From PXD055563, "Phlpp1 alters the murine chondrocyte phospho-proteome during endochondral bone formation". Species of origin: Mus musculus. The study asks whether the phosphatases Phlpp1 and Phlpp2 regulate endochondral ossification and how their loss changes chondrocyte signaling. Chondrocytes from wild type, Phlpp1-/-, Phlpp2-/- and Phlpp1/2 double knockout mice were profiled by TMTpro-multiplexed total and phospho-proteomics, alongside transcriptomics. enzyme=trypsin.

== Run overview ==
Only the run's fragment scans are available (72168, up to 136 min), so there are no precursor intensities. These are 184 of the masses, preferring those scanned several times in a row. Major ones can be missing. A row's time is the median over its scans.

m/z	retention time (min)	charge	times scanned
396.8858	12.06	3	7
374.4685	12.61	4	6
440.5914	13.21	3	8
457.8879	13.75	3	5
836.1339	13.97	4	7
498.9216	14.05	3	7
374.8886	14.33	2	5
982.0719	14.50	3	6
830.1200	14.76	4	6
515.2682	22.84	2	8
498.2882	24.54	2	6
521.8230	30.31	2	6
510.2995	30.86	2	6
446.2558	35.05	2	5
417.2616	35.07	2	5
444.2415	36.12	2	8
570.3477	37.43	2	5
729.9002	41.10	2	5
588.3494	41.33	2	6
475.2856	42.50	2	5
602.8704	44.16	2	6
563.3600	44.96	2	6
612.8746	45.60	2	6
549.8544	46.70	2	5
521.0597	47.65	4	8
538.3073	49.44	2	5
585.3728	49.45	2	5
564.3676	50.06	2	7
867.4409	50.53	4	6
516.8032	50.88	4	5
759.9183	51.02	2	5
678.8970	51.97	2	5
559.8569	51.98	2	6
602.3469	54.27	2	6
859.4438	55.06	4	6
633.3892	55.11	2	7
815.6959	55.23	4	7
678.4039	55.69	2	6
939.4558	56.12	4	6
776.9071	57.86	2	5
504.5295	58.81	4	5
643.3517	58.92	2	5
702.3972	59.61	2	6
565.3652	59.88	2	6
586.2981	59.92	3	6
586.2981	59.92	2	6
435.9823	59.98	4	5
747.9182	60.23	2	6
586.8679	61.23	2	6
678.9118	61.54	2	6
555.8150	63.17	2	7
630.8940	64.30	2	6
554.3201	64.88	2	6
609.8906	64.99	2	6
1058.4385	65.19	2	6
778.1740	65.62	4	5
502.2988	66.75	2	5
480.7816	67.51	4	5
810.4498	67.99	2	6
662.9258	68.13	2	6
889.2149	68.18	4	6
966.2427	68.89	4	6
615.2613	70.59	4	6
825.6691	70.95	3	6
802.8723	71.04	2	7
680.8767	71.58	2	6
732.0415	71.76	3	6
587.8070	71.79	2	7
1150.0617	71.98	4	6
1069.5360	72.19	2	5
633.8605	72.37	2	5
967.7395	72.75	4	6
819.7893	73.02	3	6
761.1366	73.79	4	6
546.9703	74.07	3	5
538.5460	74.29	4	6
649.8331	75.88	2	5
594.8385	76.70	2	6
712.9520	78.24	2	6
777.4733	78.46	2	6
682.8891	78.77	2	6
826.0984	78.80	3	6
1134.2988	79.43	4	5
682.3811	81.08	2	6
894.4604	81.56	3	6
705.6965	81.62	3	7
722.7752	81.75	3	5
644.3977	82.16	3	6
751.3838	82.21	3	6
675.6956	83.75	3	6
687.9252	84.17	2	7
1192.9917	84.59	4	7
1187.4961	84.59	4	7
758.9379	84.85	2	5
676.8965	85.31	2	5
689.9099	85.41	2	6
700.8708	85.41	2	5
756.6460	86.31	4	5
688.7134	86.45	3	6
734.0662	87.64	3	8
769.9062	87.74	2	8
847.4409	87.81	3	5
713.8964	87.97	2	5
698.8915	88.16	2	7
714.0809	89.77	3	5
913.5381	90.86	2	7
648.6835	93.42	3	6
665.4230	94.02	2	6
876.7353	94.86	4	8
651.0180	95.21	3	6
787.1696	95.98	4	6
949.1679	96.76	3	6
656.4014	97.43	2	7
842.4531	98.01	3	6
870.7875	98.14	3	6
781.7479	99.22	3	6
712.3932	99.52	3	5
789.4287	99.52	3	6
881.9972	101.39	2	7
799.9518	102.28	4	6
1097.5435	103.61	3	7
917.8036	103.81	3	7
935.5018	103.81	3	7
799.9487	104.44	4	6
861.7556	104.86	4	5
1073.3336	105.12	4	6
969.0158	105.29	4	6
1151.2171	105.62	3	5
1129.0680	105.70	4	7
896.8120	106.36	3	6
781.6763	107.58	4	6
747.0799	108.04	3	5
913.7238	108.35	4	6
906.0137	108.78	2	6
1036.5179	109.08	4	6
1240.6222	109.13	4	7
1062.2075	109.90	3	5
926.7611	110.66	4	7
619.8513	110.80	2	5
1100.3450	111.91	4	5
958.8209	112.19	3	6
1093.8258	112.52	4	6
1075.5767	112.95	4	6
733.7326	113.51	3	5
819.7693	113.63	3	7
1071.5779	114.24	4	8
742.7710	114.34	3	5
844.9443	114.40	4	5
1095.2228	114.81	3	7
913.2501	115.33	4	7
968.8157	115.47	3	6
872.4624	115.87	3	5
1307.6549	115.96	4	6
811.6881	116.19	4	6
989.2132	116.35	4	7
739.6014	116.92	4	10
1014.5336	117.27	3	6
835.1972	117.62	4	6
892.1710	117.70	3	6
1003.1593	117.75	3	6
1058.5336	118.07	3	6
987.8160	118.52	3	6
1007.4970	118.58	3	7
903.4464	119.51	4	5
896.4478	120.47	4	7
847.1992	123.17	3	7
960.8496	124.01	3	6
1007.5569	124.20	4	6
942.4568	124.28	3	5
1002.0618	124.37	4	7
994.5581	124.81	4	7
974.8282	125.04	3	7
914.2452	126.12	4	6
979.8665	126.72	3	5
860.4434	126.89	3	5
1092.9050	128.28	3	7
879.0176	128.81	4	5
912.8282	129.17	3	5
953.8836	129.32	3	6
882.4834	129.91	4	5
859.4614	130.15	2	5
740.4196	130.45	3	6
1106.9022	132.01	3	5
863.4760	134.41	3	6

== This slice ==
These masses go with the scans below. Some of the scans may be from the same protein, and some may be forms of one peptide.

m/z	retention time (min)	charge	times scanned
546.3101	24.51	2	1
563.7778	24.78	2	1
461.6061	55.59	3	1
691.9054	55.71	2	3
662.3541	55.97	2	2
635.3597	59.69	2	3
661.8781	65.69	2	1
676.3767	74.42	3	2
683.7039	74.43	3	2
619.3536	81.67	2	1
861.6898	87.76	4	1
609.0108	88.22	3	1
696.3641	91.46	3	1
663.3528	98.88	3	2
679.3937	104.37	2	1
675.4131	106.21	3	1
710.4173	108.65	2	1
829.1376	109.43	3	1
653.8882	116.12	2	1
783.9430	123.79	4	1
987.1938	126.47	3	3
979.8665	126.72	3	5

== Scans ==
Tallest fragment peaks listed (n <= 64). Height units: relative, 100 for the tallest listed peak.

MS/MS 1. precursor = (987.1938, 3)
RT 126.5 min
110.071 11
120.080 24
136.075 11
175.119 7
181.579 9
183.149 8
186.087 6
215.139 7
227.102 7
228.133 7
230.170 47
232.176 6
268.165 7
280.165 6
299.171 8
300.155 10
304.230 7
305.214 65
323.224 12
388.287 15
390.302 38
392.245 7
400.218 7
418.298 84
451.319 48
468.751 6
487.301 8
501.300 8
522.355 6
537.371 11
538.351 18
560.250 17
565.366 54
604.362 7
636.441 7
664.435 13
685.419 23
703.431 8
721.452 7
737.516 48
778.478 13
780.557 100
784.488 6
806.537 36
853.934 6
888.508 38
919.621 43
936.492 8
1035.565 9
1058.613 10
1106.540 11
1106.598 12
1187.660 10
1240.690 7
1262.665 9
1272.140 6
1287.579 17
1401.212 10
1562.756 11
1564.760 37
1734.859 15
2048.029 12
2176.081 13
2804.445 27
Sequence: [+304.2071]-LFVGGLSFDTNEQALEQVFSK[+304.2071] plus a sodium ion in place of a proton (+21.982 Da), site not determined
Conf.: fairly confident
Peaks accounted for:
451.319 y1
538.351 y2
685.419 y3
784.488 y4
418.298 b1
565.366 b2
664.435 b3
721.452 b4
778.478 b5
1240.690 b9
1734.859 b13
2048.029 b16
2176.081 b17
390.302 a1
537.371 a2
636.441 a3
228.133 int(GGL)
120.080 immonium F
305.214 cleaved tag

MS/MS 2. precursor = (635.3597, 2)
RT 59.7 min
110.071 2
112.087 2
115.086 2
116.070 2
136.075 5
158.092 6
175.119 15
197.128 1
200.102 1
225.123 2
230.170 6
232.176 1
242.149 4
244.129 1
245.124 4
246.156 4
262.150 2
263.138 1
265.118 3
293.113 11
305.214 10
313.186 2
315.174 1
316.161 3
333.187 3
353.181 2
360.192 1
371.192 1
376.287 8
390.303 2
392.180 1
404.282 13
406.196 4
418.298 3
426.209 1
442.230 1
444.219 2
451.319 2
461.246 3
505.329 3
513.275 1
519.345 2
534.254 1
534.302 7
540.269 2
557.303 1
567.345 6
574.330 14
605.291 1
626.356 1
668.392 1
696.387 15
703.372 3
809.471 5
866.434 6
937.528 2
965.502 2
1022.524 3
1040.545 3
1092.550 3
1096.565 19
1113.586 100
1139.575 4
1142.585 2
Sequence: [+304.2071]-VYELQASR
Conf.: confident
Peaks accounted for:
175.119 y1
262.150 y2
333.187 y3
461.246 y4
574.330 y5
703.372 y6
866.434 y7
404.282 b1
567.345 b2
696.387 b3
809.471 b4
937.528 b5
158.092 y1-NH3
245.124 y2-NH3
315.174 y3-H2O
316.161 y3-NH3
444.219 y4-NH3
557.303 y5-NH3
376.287 a1
668.392 a3
626.356 precursor-H2O^2
313.186 int(LQA)
353.181 int(ELQ-H2O)
371.192 int(ELQ)
406.196 int(YEL)
442.230 int(ELQA)
534.254 int(YELQ)
112.087 immonium R-NH3
136.075 immonium Y
305.214 cleaved tag

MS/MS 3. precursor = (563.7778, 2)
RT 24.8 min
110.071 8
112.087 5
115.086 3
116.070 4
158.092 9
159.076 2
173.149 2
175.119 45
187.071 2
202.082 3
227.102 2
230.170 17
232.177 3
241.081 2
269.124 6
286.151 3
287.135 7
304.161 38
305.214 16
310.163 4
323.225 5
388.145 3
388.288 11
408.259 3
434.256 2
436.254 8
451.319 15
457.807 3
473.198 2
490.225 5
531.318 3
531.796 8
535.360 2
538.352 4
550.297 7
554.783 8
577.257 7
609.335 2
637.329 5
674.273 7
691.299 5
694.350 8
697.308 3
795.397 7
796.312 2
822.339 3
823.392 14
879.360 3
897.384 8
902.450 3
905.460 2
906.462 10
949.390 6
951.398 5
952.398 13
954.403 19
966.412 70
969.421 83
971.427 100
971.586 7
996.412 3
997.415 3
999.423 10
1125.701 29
Sequence: [+304.2071]-MNSGEER
Conf.: confident
Peaks accounted for:
175.119 y1
304.161 y2
490.225 y4
577.257 y5
691.299 y6
436.254 b1
550.297 b2
637.329 b3
694.350 b4
823.392 b5
158.092 y1-NH3
286.151 y2-H2O
287.135 y2-NH3
473.198 y4-NH3
674.273 y6-NH3
408.259 a1
609.335 a3
795.397 a5
388.145 int(NSGE)
112.087 immonium R-NH3
305.214 cleaved tag

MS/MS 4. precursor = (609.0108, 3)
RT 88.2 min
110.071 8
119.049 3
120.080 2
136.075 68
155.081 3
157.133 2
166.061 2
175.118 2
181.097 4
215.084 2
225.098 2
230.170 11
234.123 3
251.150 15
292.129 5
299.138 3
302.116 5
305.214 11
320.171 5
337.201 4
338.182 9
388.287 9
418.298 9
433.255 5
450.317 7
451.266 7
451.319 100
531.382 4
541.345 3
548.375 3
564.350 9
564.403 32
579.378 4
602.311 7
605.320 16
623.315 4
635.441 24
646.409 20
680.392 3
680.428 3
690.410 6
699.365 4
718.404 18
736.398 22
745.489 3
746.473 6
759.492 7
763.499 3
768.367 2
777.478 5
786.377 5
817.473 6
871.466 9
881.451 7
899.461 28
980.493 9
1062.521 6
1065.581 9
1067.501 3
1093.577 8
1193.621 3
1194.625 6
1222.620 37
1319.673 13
Sequence: LHSLLGDYYQAIK[+304.2071]
Conf.: confident
Peaks accounted for:
451.319 y1
564.403 y2
635.441 y3
763.499 y4
251.150 b2
338.182 b3
451.266 b4
564.350 b5
736.398 b7
899.461 b8
1062.521 b9
745.489 y4-H2O
746.473 y4-NH3
320.171 b3-H2O
433.255 b4-H2O
881.451 b8-H2O
871.466 a8
225.098 int(HS)
292.129 int(YQ)
110.071 immonium H
136.075 immonium Y
305.214 cleaved tag

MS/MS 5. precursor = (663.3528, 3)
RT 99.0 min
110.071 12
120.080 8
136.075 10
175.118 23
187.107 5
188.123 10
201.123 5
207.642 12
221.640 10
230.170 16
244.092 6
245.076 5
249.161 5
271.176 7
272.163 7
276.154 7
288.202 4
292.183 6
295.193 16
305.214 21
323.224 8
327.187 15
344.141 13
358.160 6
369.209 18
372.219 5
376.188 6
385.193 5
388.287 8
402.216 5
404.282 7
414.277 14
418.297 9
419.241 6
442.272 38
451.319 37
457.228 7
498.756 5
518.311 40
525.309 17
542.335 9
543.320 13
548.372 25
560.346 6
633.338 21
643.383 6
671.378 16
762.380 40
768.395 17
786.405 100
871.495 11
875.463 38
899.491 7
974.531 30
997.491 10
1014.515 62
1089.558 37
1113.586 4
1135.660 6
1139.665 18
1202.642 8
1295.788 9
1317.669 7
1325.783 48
Sequence: [+304.2071]-HTQDIDVIEDVMLR
Conf.: confident
Peaks accounted for:
175.118 y1
288.202 y2
419.241 y3
518.311 y4
633.338 y5
762.380 y6
875.463 y7
974.531 y8
1089.558 y9
1202.642 y10
1317.669 y11
442.272 b1
221.640 b1^2
543.320 b2
272.163 b2^2
671.378 b3
786.405 b4
899.491 b5
1014.515 b6
1113.586 b7
271.176 y2-NH3
402.216 y3-NH3
525.309 b2-H2O
327.187 b3-H2O^2
768.395 b4-H2O
385.193 b4-NH3^2
997.491 b6-NH3
498.756 b6-H2O^2
414.277 a1
643.383 a3
871.495 a5
244.092 int(QD)
245.076 int(ED)
358.160 int(IED)
457.228 int(DVIE)
110.071 immonium H
305.214 cleaved tag

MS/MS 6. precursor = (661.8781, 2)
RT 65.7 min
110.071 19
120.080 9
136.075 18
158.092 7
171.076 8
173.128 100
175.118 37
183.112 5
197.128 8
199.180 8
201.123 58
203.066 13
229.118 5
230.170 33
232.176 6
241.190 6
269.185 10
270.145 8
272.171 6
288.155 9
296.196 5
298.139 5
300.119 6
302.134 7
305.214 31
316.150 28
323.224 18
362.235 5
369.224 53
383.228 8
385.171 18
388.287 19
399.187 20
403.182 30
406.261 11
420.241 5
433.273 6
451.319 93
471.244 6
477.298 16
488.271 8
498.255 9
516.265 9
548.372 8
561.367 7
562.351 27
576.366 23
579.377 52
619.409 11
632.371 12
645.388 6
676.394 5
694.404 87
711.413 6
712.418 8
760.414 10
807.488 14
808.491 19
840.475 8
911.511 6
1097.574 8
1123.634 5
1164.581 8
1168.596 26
Sequence: TVSDLIDQK[+304.2071]
Conf.: confident
Peaks accounted for:
451.319 y1
579.377 y2
694.404 y3
807.488 y4
201.123 b2
288.155 b3
403.182 b4
516.265 b5
561.367 y2-H2O
562.351 y2-NH3
676.394 y3-H2O
183.112 b2-H2O
270.145 b3-H2O
385.171 b4-H2O
498.255 b5-H2O
173.128 a2
488.271 a5
203.066 int(SD)
229.118 int(DL)
298.139 int(SDL-H2O)
302.134 int(VSD)
316.150 int(SDL)
305.214 cleaved tag

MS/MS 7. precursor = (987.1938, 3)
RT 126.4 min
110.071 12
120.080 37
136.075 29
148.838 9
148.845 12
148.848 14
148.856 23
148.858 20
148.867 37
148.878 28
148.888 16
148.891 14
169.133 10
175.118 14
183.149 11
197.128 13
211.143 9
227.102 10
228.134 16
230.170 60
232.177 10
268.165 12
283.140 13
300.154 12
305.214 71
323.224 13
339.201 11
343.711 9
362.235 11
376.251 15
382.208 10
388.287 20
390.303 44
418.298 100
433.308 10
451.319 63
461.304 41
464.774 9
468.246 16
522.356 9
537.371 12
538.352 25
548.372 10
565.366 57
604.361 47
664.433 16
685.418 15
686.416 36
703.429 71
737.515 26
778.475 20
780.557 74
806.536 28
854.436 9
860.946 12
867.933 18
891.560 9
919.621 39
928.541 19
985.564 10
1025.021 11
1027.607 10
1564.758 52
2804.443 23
Sequence: [+304.2071]-LFVGGLSFDTNEQALEQVFSK[+304.2071] plus a sodium ion in place of a proton (+21.982 Da), site not determined
Conf.: tentative
Peaks accounted for:
451.319 y1
538.352 y2
685.418 y3
418.298 b1
565.366 b2
664.433 b3
778.475 b5
891.560 b6
433.308 y1-H2O
390.303 a1
537.371 a2
228.134 int(GGL)
120.080 immonium F
305.214 cleaved tag

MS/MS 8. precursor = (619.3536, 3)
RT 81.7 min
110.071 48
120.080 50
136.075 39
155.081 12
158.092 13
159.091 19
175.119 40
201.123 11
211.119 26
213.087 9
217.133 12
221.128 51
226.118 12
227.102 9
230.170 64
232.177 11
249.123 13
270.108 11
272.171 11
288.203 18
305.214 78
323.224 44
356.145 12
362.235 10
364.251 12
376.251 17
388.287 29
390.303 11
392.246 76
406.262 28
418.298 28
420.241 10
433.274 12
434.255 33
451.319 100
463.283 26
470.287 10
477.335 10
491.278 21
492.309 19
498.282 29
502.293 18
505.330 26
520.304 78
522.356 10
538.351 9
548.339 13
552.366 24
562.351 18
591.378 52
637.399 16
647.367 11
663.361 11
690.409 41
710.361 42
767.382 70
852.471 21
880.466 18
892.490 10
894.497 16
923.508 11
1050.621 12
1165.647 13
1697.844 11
Sequence: [+304.2071]-ASVQMATPGAWK[+304.2071] via the M+1 peak
Conf.: confident
Peaks accounted for:
451.319 y1
637.399 y2
376.251 b1
463.283 b2
562.351 b3
690.409 b4
892.490 b6
159.091 immonium W
305.214 cleaved tag

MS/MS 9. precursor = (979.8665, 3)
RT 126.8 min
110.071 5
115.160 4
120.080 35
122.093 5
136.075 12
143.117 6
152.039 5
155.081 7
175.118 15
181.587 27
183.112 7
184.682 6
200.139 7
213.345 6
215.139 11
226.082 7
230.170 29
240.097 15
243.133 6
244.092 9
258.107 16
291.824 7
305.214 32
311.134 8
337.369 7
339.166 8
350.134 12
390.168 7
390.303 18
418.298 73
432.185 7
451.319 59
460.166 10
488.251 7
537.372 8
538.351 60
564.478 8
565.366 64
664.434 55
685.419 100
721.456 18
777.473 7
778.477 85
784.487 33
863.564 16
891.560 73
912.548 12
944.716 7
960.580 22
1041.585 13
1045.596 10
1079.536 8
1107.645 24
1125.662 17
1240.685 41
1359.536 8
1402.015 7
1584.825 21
Relative to scan 1, the neutral mass is about 21.98 Da lighter. Shared peaks include scan 1's b3, b4, b5, b9, y1, y2, y3 and y4.
Sequence: [+304.2071]-LFVGGLSFDTNEQALEQVFSK[+304.2071]
Conf.: confident
Peaks accounted for:
451.319 y1
538.351 y2
685.419 y3
784.487 y4
912.548 y5
1041.585 y6
418.298 b1
565.366 b2
664.434 b3
721.456 b4
778.477 b5
891.560 b6
1125.662 b8
1240.685 b9
1584.825 b12
960.580 b7-H2O
1107.645 b8-H2O
390.303 a1
537.372 a2
863.564 a6
215.139 int(LE-CO)
226.082 int(NE-H2O)
240.097 int(EQ-H2O)
243.133 int(LE)
244.092 int(NE)
258.107 int(EQ)
350.134 int(SFD)
460.166 int(DTNE)
120.080 immonium F
305.214 cleaved tag

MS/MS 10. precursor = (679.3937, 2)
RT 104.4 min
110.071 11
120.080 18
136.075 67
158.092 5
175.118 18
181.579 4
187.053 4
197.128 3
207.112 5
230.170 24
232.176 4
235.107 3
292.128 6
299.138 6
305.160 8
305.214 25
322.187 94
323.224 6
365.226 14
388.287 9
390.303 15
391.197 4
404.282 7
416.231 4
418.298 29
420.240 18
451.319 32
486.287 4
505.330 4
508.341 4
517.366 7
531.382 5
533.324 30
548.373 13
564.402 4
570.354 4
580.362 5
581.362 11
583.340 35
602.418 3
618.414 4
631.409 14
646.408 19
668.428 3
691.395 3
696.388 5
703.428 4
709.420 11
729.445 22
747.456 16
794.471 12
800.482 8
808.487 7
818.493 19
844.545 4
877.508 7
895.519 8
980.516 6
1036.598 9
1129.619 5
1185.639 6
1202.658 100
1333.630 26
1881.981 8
Sequence: [+304.2071]-IYQVLDFR
Conf.: confident
Peaks accounted for:
175.118 y1
322.187 y2
418.298 b1
581.362 b2
709.420 b3
808.487 b4
1036.598 b6
158.092 y1-NH3
305.160 y2-NH3
390.303 a1
391.197 int(YQV)
120.080 immonium F
136.075 immonium Y
305.214 cleaved tag

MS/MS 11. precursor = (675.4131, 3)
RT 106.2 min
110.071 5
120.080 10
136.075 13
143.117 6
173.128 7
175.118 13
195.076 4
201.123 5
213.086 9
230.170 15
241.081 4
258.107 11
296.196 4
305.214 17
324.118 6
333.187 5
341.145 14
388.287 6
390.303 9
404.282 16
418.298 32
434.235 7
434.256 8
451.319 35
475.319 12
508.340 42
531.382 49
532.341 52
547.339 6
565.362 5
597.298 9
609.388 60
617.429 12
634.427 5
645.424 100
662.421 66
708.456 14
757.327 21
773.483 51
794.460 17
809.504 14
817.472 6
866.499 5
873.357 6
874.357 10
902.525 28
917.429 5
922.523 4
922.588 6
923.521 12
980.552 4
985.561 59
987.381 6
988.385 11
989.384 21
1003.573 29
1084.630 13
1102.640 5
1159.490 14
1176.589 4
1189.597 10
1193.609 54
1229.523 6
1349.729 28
Sequence: [+304.2071]-VAGIQETVLTVTGK[+304.2071]
Conf.: confident
Peaks accounted for:
451.319 y1
508.340 y2
609.388 y3
708.456 y4
809.504 y5
922.588 y6
404.282 b1
475.319 b2
532.341 b3
645.424 b4
773.483 b5
902.525 b6
1003.573 b7
1102.640 b8
985.561 b7-H2O
1084.630 b8-H2O
617.429 a4
173.128 int(TV-CO)
201.123 int(TV)
258.107 int(QE)
305.214 cleaved tag
Likely also present: [+304.2071]-LLMMAGIDDC[+57.0215]YTSAR, 3+, precursor 674.33. Ions: y1 175.118, y3 333.187, y4 434.235, b2 531.382, y5 597.298, b3 662.421, y6 757.327, y8 987.381

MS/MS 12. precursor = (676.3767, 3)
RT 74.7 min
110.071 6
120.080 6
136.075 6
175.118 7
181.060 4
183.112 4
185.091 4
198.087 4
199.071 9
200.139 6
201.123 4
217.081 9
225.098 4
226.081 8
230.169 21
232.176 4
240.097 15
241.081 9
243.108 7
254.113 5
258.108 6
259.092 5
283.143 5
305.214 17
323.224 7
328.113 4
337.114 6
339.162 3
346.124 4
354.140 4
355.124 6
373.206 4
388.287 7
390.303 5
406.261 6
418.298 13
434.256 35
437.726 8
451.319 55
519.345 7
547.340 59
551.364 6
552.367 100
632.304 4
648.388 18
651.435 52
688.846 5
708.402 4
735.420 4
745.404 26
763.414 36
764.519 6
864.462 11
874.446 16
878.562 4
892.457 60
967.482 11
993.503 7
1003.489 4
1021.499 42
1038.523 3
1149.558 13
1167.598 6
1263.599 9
Sequence: [+304.2071]-EIESEEQNLVTK[+304.2071]
Conf.: confident
Peaks accounted for:
451.319 y1
552.367 y2
651.435 y3
764.519 y4
878.562 y5
434.256 b1
547.340 b2
763.414 b4
892.457 b5
1021.499 b6
1149.558 b7
1263.599 b8
745.404 b4-H2O
874.446 b5-H2O
1003.489 b6-H2O
406.261 a1
519.345 a2
648.388 a3
735.420 a4
864.462 a5
993.503 a6
183.112 int(VT-H2O)
199.071 int(ES-H2O)
201.123 int(VT)
217.081 int(ES)
240.097 int(EQ-H2O)
241.081 int(EE-H2O)
243.108 int(QN)
258.108 int(EQ)
259.092 int(EE)
328.113 int(ESE-H2O)
346.124 int(ESE)
305.214 cleaved tag

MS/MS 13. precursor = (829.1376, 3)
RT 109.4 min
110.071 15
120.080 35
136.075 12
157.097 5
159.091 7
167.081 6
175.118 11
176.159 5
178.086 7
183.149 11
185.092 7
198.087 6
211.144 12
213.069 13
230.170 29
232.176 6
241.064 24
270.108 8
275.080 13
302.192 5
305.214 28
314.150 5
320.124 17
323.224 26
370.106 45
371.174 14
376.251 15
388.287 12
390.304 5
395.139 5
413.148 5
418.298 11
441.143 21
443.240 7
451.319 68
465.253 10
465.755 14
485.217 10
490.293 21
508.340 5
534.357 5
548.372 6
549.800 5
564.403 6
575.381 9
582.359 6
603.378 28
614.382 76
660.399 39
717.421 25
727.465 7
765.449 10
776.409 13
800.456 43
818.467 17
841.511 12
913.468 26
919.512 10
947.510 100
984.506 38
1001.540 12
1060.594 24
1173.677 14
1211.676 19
Sequence: [+304.2071]-ANLGGTEILTPLC[+57.0215]NIYK[+304.2071]
Conf.: confident
Peaks accounted for:
451.319 y1
614.382 y2
727.465 y3
841.511 y4
1001.540 y5
1211.676 y7
376.251 b1
490.293 b2
603.378 b3
660.399 b4
717.421 b5
818.467 b6
947.510 b7
1060.594 b8
1173.677 b9
984.506 y5-NH3
800.456 b6-H2O
575.381 a3
919.512 a7
183.149 int(PL-CO)
211.144 int(PL)
275.080 int(C[+57.0215]N)
371.174 int(PLC[+57.0215])
485.217 int(PLC[+57.0215]N)
136.075 immonium Y
305.214 cleaved tag

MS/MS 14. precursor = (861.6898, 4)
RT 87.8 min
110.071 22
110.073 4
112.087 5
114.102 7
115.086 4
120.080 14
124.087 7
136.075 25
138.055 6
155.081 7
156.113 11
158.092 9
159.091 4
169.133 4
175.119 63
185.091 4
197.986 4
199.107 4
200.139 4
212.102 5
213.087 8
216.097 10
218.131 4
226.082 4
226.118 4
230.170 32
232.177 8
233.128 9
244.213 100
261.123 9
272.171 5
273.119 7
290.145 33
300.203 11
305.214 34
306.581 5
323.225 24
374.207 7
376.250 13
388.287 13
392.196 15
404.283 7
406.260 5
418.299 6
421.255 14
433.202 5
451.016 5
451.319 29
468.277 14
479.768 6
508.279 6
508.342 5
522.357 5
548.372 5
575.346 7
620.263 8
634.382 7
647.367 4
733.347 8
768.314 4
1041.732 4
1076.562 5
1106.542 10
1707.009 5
Sequence: no reliable match

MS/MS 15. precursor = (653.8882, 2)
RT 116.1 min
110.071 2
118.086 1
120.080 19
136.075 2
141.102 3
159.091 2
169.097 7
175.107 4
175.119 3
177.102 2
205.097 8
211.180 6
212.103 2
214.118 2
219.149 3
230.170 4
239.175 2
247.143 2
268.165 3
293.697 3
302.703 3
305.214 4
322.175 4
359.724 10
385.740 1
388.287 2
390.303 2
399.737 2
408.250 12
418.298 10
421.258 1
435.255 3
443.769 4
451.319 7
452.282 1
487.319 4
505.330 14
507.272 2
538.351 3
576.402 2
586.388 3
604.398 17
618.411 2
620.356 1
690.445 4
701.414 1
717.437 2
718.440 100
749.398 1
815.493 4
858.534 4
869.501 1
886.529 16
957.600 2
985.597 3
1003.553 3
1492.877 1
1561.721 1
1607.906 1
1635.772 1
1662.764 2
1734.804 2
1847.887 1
Sequence: [+304.2071]-LSVNPAVFGV
Conf.: confident
Peaks accounted for:
118.086 y1
175.107 y2
322.175 y3
418.298 b1
505.330 b2
604.398 b3
718.440 b4
815.493 b5
886.529 b6
985.597 b7
487.319 b2-H2O
586.388 b3-H2O
701.414 b4-NH3
869.501 b6-NH3
390.303 a1
576.402 a3
690.445 a4
858.534 a6
957.600 a7
141.102 int(PA-CO)
169.097 int(PA)
177.102 int(FG-CO)
205.097 int(FG)
212.103 int(NP)
214.118 int(VN)
219.149 int(VF-CO)
247.143 int(VF)
268.165 int(PAV)
120.080 immonium F
305.214 cleaved tag

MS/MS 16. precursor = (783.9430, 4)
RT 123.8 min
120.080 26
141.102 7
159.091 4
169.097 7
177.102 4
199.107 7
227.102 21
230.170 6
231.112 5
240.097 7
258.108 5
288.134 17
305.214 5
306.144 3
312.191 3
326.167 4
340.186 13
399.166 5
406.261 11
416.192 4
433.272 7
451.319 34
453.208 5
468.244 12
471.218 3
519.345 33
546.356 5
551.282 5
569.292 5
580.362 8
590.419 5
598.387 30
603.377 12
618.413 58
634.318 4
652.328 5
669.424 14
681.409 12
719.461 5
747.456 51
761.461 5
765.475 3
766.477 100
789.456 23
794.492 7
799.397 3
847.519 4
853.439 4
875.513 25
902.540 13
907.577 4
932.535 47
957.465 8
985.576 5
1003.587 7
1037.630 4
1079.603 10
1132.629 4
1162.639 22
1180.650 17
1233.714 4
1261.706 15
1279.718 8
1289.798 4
Sequence: [+304.2071]-QIGWLTEQLPSGGTAPTLALLTEK[+304.2071]
Conf.: fairly confident
Peaks accounted for:
451.319 y1
580.362 y2
681.409 y3
794.492 y4
907.577 y5
1289.798 y9
433.272 b1
546.356 b2
603.377 b3
789.456 b4
902.540 b5
1003.587 b6
1132.629 b7
985.576 b6-H2O
761.461 a4
159.091 immonium W
305.214 cleaved tag

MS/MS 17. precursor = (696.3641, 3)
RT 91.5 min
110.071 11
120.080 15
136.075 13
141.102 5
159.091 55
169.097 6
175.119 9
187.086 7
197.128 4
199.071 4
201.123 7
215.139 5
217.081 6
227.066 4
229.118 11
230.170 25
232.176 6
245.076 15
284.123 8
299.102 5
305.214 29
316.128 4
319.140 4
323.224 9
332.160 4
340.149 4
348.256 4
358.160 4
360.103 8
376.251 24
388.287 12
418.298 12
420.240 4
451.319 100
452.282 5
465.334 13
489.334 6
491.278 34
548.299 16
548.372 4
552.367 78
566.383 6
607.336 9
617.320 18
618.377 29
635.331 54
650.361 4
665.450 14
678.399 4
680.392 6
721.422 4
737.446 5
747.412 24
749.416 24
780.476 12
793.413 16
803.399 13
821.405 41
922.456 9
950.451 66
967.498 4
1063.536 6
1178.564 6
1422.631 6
Sequence: [+304.2071]-AN[+0.9840]GSWELDEDLTK[+304.2071]
Conf.: confident
Peaks accounted for:
451.319 y1
552.367 y2
665.450 y3
780.476 y4
376.251 b1
491.278 b2
548.299 b3
635.331 b4
821.405 b5
950.451 b6
1063.536 b7
1178.564 b8
1422.631 b10
617.320 b4-H2O
803.399 b5-H2O
348.256 a1
607.336 a4
793.413 a5
922.456 a6
197.128 int(LT-H2O)
201.123 int(LD-CO)
215.139 int(LT)
217.081 int(DE-CO)
227.066 int(DE-H2O)
229.118 int(LD)
245.076 int(DE)
316.128 int(WE)
340.149 int(ELD-H2O)
358.160 int(ELD)
360.103 int(DED)
159.091 immonium W
305.214 cleaved tag

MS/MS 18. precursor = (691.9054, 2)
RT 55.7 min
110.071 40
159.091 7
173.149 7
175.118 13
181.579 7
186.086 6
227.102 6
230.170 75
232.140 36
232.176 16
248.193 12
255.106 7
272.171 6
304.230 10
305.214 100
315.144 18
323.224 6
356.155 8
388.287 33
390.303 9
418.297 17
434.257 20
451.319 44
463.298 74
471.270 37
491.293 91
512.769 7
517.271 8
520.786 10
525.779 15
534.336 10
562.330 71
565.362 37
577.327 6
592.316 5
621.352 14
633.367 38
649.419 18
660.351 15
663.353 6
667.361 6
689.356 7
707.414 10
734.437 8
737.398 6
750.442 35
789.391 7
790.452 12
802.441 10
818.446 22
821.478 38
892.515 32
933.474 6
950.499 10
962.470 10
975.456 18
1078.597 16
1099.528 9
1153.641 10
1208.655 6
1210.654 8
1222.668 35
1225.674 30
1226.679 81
Sequence: [+304.2071]-WAAGQNK[+304.2071]
Conf.: confident
Peaks accounted for:
451.319 y1
565.362 y2
750.442 y4
821.478 y5
892.515 y6
491.293 b1
562.330 b2
633.367 b3
818.446 b5
463.298 a1
534.336 a2
790.452 a5
159.091 immonium W
305.214 cleaved tag
Likely also present: [+304.2071]-EPEEADHC[+57.0215]IQTLDGR, 3+, precursor 692.00. Ions: y1 175.118, y2 232.140, b3 660.351, y6 689.356, b4 789.391, y7 802.441, y8 962.470, b6 975.456, y9 1099.528

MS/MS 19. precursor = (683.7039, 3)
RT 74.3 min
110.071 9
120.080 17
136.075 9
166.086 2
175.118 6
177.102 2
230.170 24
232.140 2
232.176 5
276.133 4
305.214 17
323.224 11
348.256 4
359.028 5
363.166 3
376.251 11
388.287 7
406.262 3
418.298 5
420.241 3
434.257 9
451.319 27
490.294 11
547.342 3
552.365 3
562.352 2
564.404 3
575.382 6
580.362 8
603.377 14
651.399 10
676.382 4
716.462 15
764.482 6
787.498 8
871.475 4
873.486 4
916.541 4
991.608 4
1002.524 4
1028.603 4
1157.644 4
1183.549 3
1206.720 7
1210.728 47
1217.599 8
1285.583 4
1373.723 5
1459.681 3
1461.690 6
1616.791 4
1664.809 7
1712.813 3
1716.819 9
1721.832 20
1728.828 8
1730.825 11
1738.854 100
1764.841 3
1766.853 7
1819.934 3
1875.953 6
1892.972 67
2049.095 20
Sequence: [+304.2071]-EIESEEQNLVTK[+304.2071], carrying a sodium ion in place of a proton (+21.982 Da) at an undetermined site
Conf.: tentative
Peaks accounted for:
451.319 y1
552.365 y2
1157.644 y7
1373.723 y9
434.257 b1
547.342 b2
676.382 b3
1285.583 b8
406.262 a1
2049.095 precursor
305.214 cleaved tag

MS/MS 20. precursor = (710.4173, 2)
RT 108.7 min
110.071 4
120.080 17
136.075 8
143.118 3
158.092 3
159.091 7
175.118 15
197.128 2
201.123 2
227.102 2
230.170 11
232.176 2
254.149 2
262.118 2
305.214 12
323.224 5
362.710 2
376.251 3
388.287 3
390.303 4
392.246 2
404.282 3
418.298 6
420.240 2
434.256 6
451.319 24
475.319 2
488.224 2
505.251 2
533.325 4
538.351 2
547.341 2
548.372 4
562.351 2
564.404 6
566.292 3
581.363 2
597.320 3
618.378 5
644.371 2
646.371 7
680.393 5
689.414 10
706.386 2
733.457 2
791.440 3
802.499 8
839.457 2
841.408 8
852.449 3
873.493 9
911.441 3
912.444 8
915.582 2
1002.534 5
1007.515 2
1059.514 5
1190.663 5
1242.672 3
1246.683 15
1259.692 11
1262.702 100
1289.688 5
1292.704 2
Sequence: [+304.2071]-LEAAILSGWR
Conf.: confident
Peaks accounted for:
175.118 y1
505.251 y4
873.493 y8
1002.534 y9
418.298 b1
547.341 b2
618.378 b3
689.414 b4
802.499 b5
915.582 b6
158.092 y1-NH3
488.224 y4-NH3
390.303 a1
159.091 immonium W
305.214 cleaved tag

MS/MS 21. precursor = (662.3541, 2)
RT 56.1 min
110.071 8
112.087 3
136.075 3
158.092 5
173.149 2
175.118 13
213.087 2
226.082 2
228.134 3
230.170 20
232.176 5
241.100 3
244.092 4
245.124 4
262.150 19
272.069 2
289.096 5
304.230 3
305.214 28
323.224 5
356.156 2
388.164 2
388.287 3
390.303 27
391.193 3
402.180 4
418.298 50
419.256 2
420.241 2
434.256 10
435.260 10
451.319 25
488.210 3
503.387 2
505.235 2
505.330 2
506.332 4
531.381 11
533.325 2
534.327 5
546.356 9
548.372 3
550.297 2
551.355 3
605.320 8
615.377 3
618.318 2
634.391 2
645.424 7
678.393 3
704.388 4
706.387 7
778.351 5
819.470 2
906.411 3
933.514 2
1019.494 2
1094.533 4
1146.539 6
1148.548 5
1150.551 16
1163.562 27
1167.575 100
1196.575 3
Sequence: [+304.2071]-LQC[+57.0215]LNESR
Conf.: confident
Peaks accounted for:
175.118 y1
262.150 y2
391.193 y3
505.235 y4
618.318 y5
778.351 y6
906.411 y7
418.298 b1
546.356 b2
706.387 b3
819.470 b4
933.514 b5
158.092 y1-NH3
245.124 y2-NH3
488.210 y4-NH3
390.303 a1
678.393 a3
388.164 int(C[+57.0215]LN)
402.180 int(QC[+57.0215]L)
112.087 immonium R-NH3
305.214 cleaved tag

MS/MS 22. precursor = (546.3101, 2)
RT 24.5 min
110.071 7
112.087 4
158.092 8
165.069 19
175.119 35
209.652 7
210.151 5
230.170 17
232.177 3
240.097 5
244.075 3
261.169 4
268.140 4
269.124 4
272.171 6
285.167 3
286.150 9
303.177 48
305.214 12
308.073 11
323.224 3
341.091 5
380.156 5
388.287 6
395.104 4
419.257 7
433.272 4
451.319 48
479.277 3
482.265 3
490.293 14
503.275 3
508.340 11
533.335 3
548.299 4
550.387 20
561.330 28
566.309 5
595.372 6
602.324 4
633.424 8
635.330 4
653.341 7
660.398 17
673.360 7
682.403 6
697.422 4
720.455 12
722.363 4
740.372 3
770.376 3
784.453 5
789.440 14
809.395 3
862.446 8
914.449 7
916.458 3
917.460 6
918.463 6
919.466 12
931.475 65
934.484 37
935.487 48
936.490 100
Sequence: [+304.2071]-NAAVEQR
Conf.: confident
Peaks accounted for:
175.119 y1
303.177 y2
602.324 y5
673.360 y6
419.257 b1
490.293 b2
561.330 b3
660.398 b4
789.440 b5
158.092 y1-NH3
285.167 y2-H2O
286.150 y2-NH3
533.335 a3
112.087 immonium R-NH3
305.214 cleaved tag

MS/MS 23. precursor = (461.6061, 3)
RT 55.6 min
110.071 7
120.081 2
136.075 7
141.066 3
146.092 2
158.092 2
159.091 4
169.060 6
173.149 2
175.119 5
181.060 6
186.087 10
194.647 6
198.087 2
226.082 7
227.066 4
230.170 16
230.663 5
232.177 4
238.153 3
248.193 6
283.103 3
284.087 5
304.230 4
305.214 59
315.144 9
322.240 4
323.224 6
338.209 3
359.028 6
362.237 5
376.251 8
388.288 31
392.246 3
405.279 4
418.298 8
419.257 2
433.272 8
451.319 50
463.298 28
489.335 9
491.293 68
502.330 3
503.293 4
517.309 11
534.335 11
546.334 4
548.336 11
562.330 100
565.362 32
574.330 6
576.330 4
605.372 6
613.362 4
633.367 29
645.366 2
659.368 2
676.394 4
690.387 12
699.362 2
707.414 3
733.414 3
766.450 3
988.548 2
Same neutral mass as scan 18, in a different charge state and at about the same time. Recurring here: scan 18's b1, b2, b3, y1 and y2.
Sequence: [+304.2071]-WAAGQNK[+304.2071]
Conf.: confident
Peaks accounted for:
451.319 y1
565.362 y2
491.293 b1
562.330 b2
633.367 b3
690.387 b4
548.336 y2-NH3
676.394 y3-NH3
733.414 y4-NH3
463.298 a1
534.335 a2
605.372 a3
158.092 int(GQ-CO)
186.087 int(GQ)
159.091 immonium W
305.214 cleaved tag

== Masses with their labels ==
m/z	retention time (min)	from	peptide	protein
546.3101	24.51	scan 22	[+304.2071]-NAAVEQR	Svil
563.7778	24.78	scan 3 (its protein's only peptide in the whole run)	[+304.2071]-MNSGEER	Nek1 (rests on one peptide)
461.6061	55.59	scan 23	[+304.2071]-WAAGQNK[+304.2071]	Edf1
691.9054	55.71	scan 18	[+304.2071]-WAAGQNK[+304.2071]	Edf1
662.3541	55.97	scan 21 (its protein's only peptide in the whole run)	[+304.2071]-LQC[+57.0215]LNESR	Pithd1 (rests on one peptide)
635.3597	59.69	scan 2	[+304.2071]-VYELQASR	Eif3l
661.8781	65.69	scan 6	TVSDLIDQK[+304.2071]	Eif3l
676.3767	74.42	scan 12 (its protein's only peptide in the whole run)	[+304.2071]-EIESEEQNLVTK[+304.2071]	Lbr (rests on one peptide)
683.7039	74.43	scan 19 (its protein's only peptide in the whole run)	[+304.2071]-EIESEEQNLVTK[+304.2071], carrying a sodium ion in place of a proton (+21.982 Da) at an undetermined site (only a guess)	Lbr, if the peptide is right (rests on one peptide)
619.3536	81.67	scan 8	[+304.2071]-ASVQMATPGAWK[+304.2071] via the M+1 peak	Svil
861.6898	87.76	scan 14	unassigned	-
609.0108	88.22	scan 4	LHSLLGDYYQAIK[+304.2071]	Eif3l
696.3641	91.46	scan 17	[+304.2071]-AN[+0.9840]GSWELDEDLTK[+304.2071]	Vwa5a
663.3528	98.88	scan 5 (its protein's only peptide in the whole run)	[+304.2071]-HTQDIDVIEDVMLR	Endod1 (rests on one peptide)
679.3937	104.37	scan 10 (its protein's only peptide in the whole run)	[+304.2071]-IYQVLDFR	Gtf3c5 (rests on one peptide)
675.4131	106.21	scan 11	[+304.2071]-VAGIQETVLTVTGK[+304.2071]	Svil
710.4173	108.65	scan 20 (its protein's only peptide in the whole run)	[+304.2071]-LEAAILSGWR	Fbxo4 (rests on one peptide)
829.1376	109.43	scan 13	[+304.2071]-ANLGGTEILTPLC[+57.0215]NIYK[+304.2071]	Vwa5a
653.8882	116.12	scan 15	[+304.2071]-LSVNPAVFGV	Vwa5a
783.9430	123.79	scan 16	[+304.2071]-QIGWLTEQLPSGGTAPTLALLTEK[+304.2071]	Snta1
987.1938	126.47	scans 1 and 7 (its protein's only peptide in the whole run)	[+304.2071]-LFVGGLSFDTNEQALEQVFSK[+304.2071] with a sodium ion in place of a proton (+21.982 Da) (unlocalised)	Cirbp (rests on one peptide)
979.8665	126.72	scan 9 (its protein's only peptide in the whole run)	[+304.2071]-LFVGGLSFDTNEQALEQVFSK[+304.2071]	Cirbp (rests on one peptide)

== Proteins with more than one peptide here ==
- Scans 2, 4 and 6: 3 peptides of Eukaryotic translation initiation factor 3 subunit L (Eif3l, Q8QZY1). These scans cover residues 62-78 and 280-292 of its 564 residues.
- Scans 8, 11 and 22: 3 peptides of Supervillin (Svil, Q8K4L3). These scans cover residues 679-685, 1030-1041 and 1237-1250 of its 2170 residues.
- Scans 13, 15 and 17: 3 peptides of von Willebrand factor A domain-containing protein 5A (Vwa5a, Q99KC8). These scans cover residues 362-378, 697-709 and 784-793 of its 793 residues.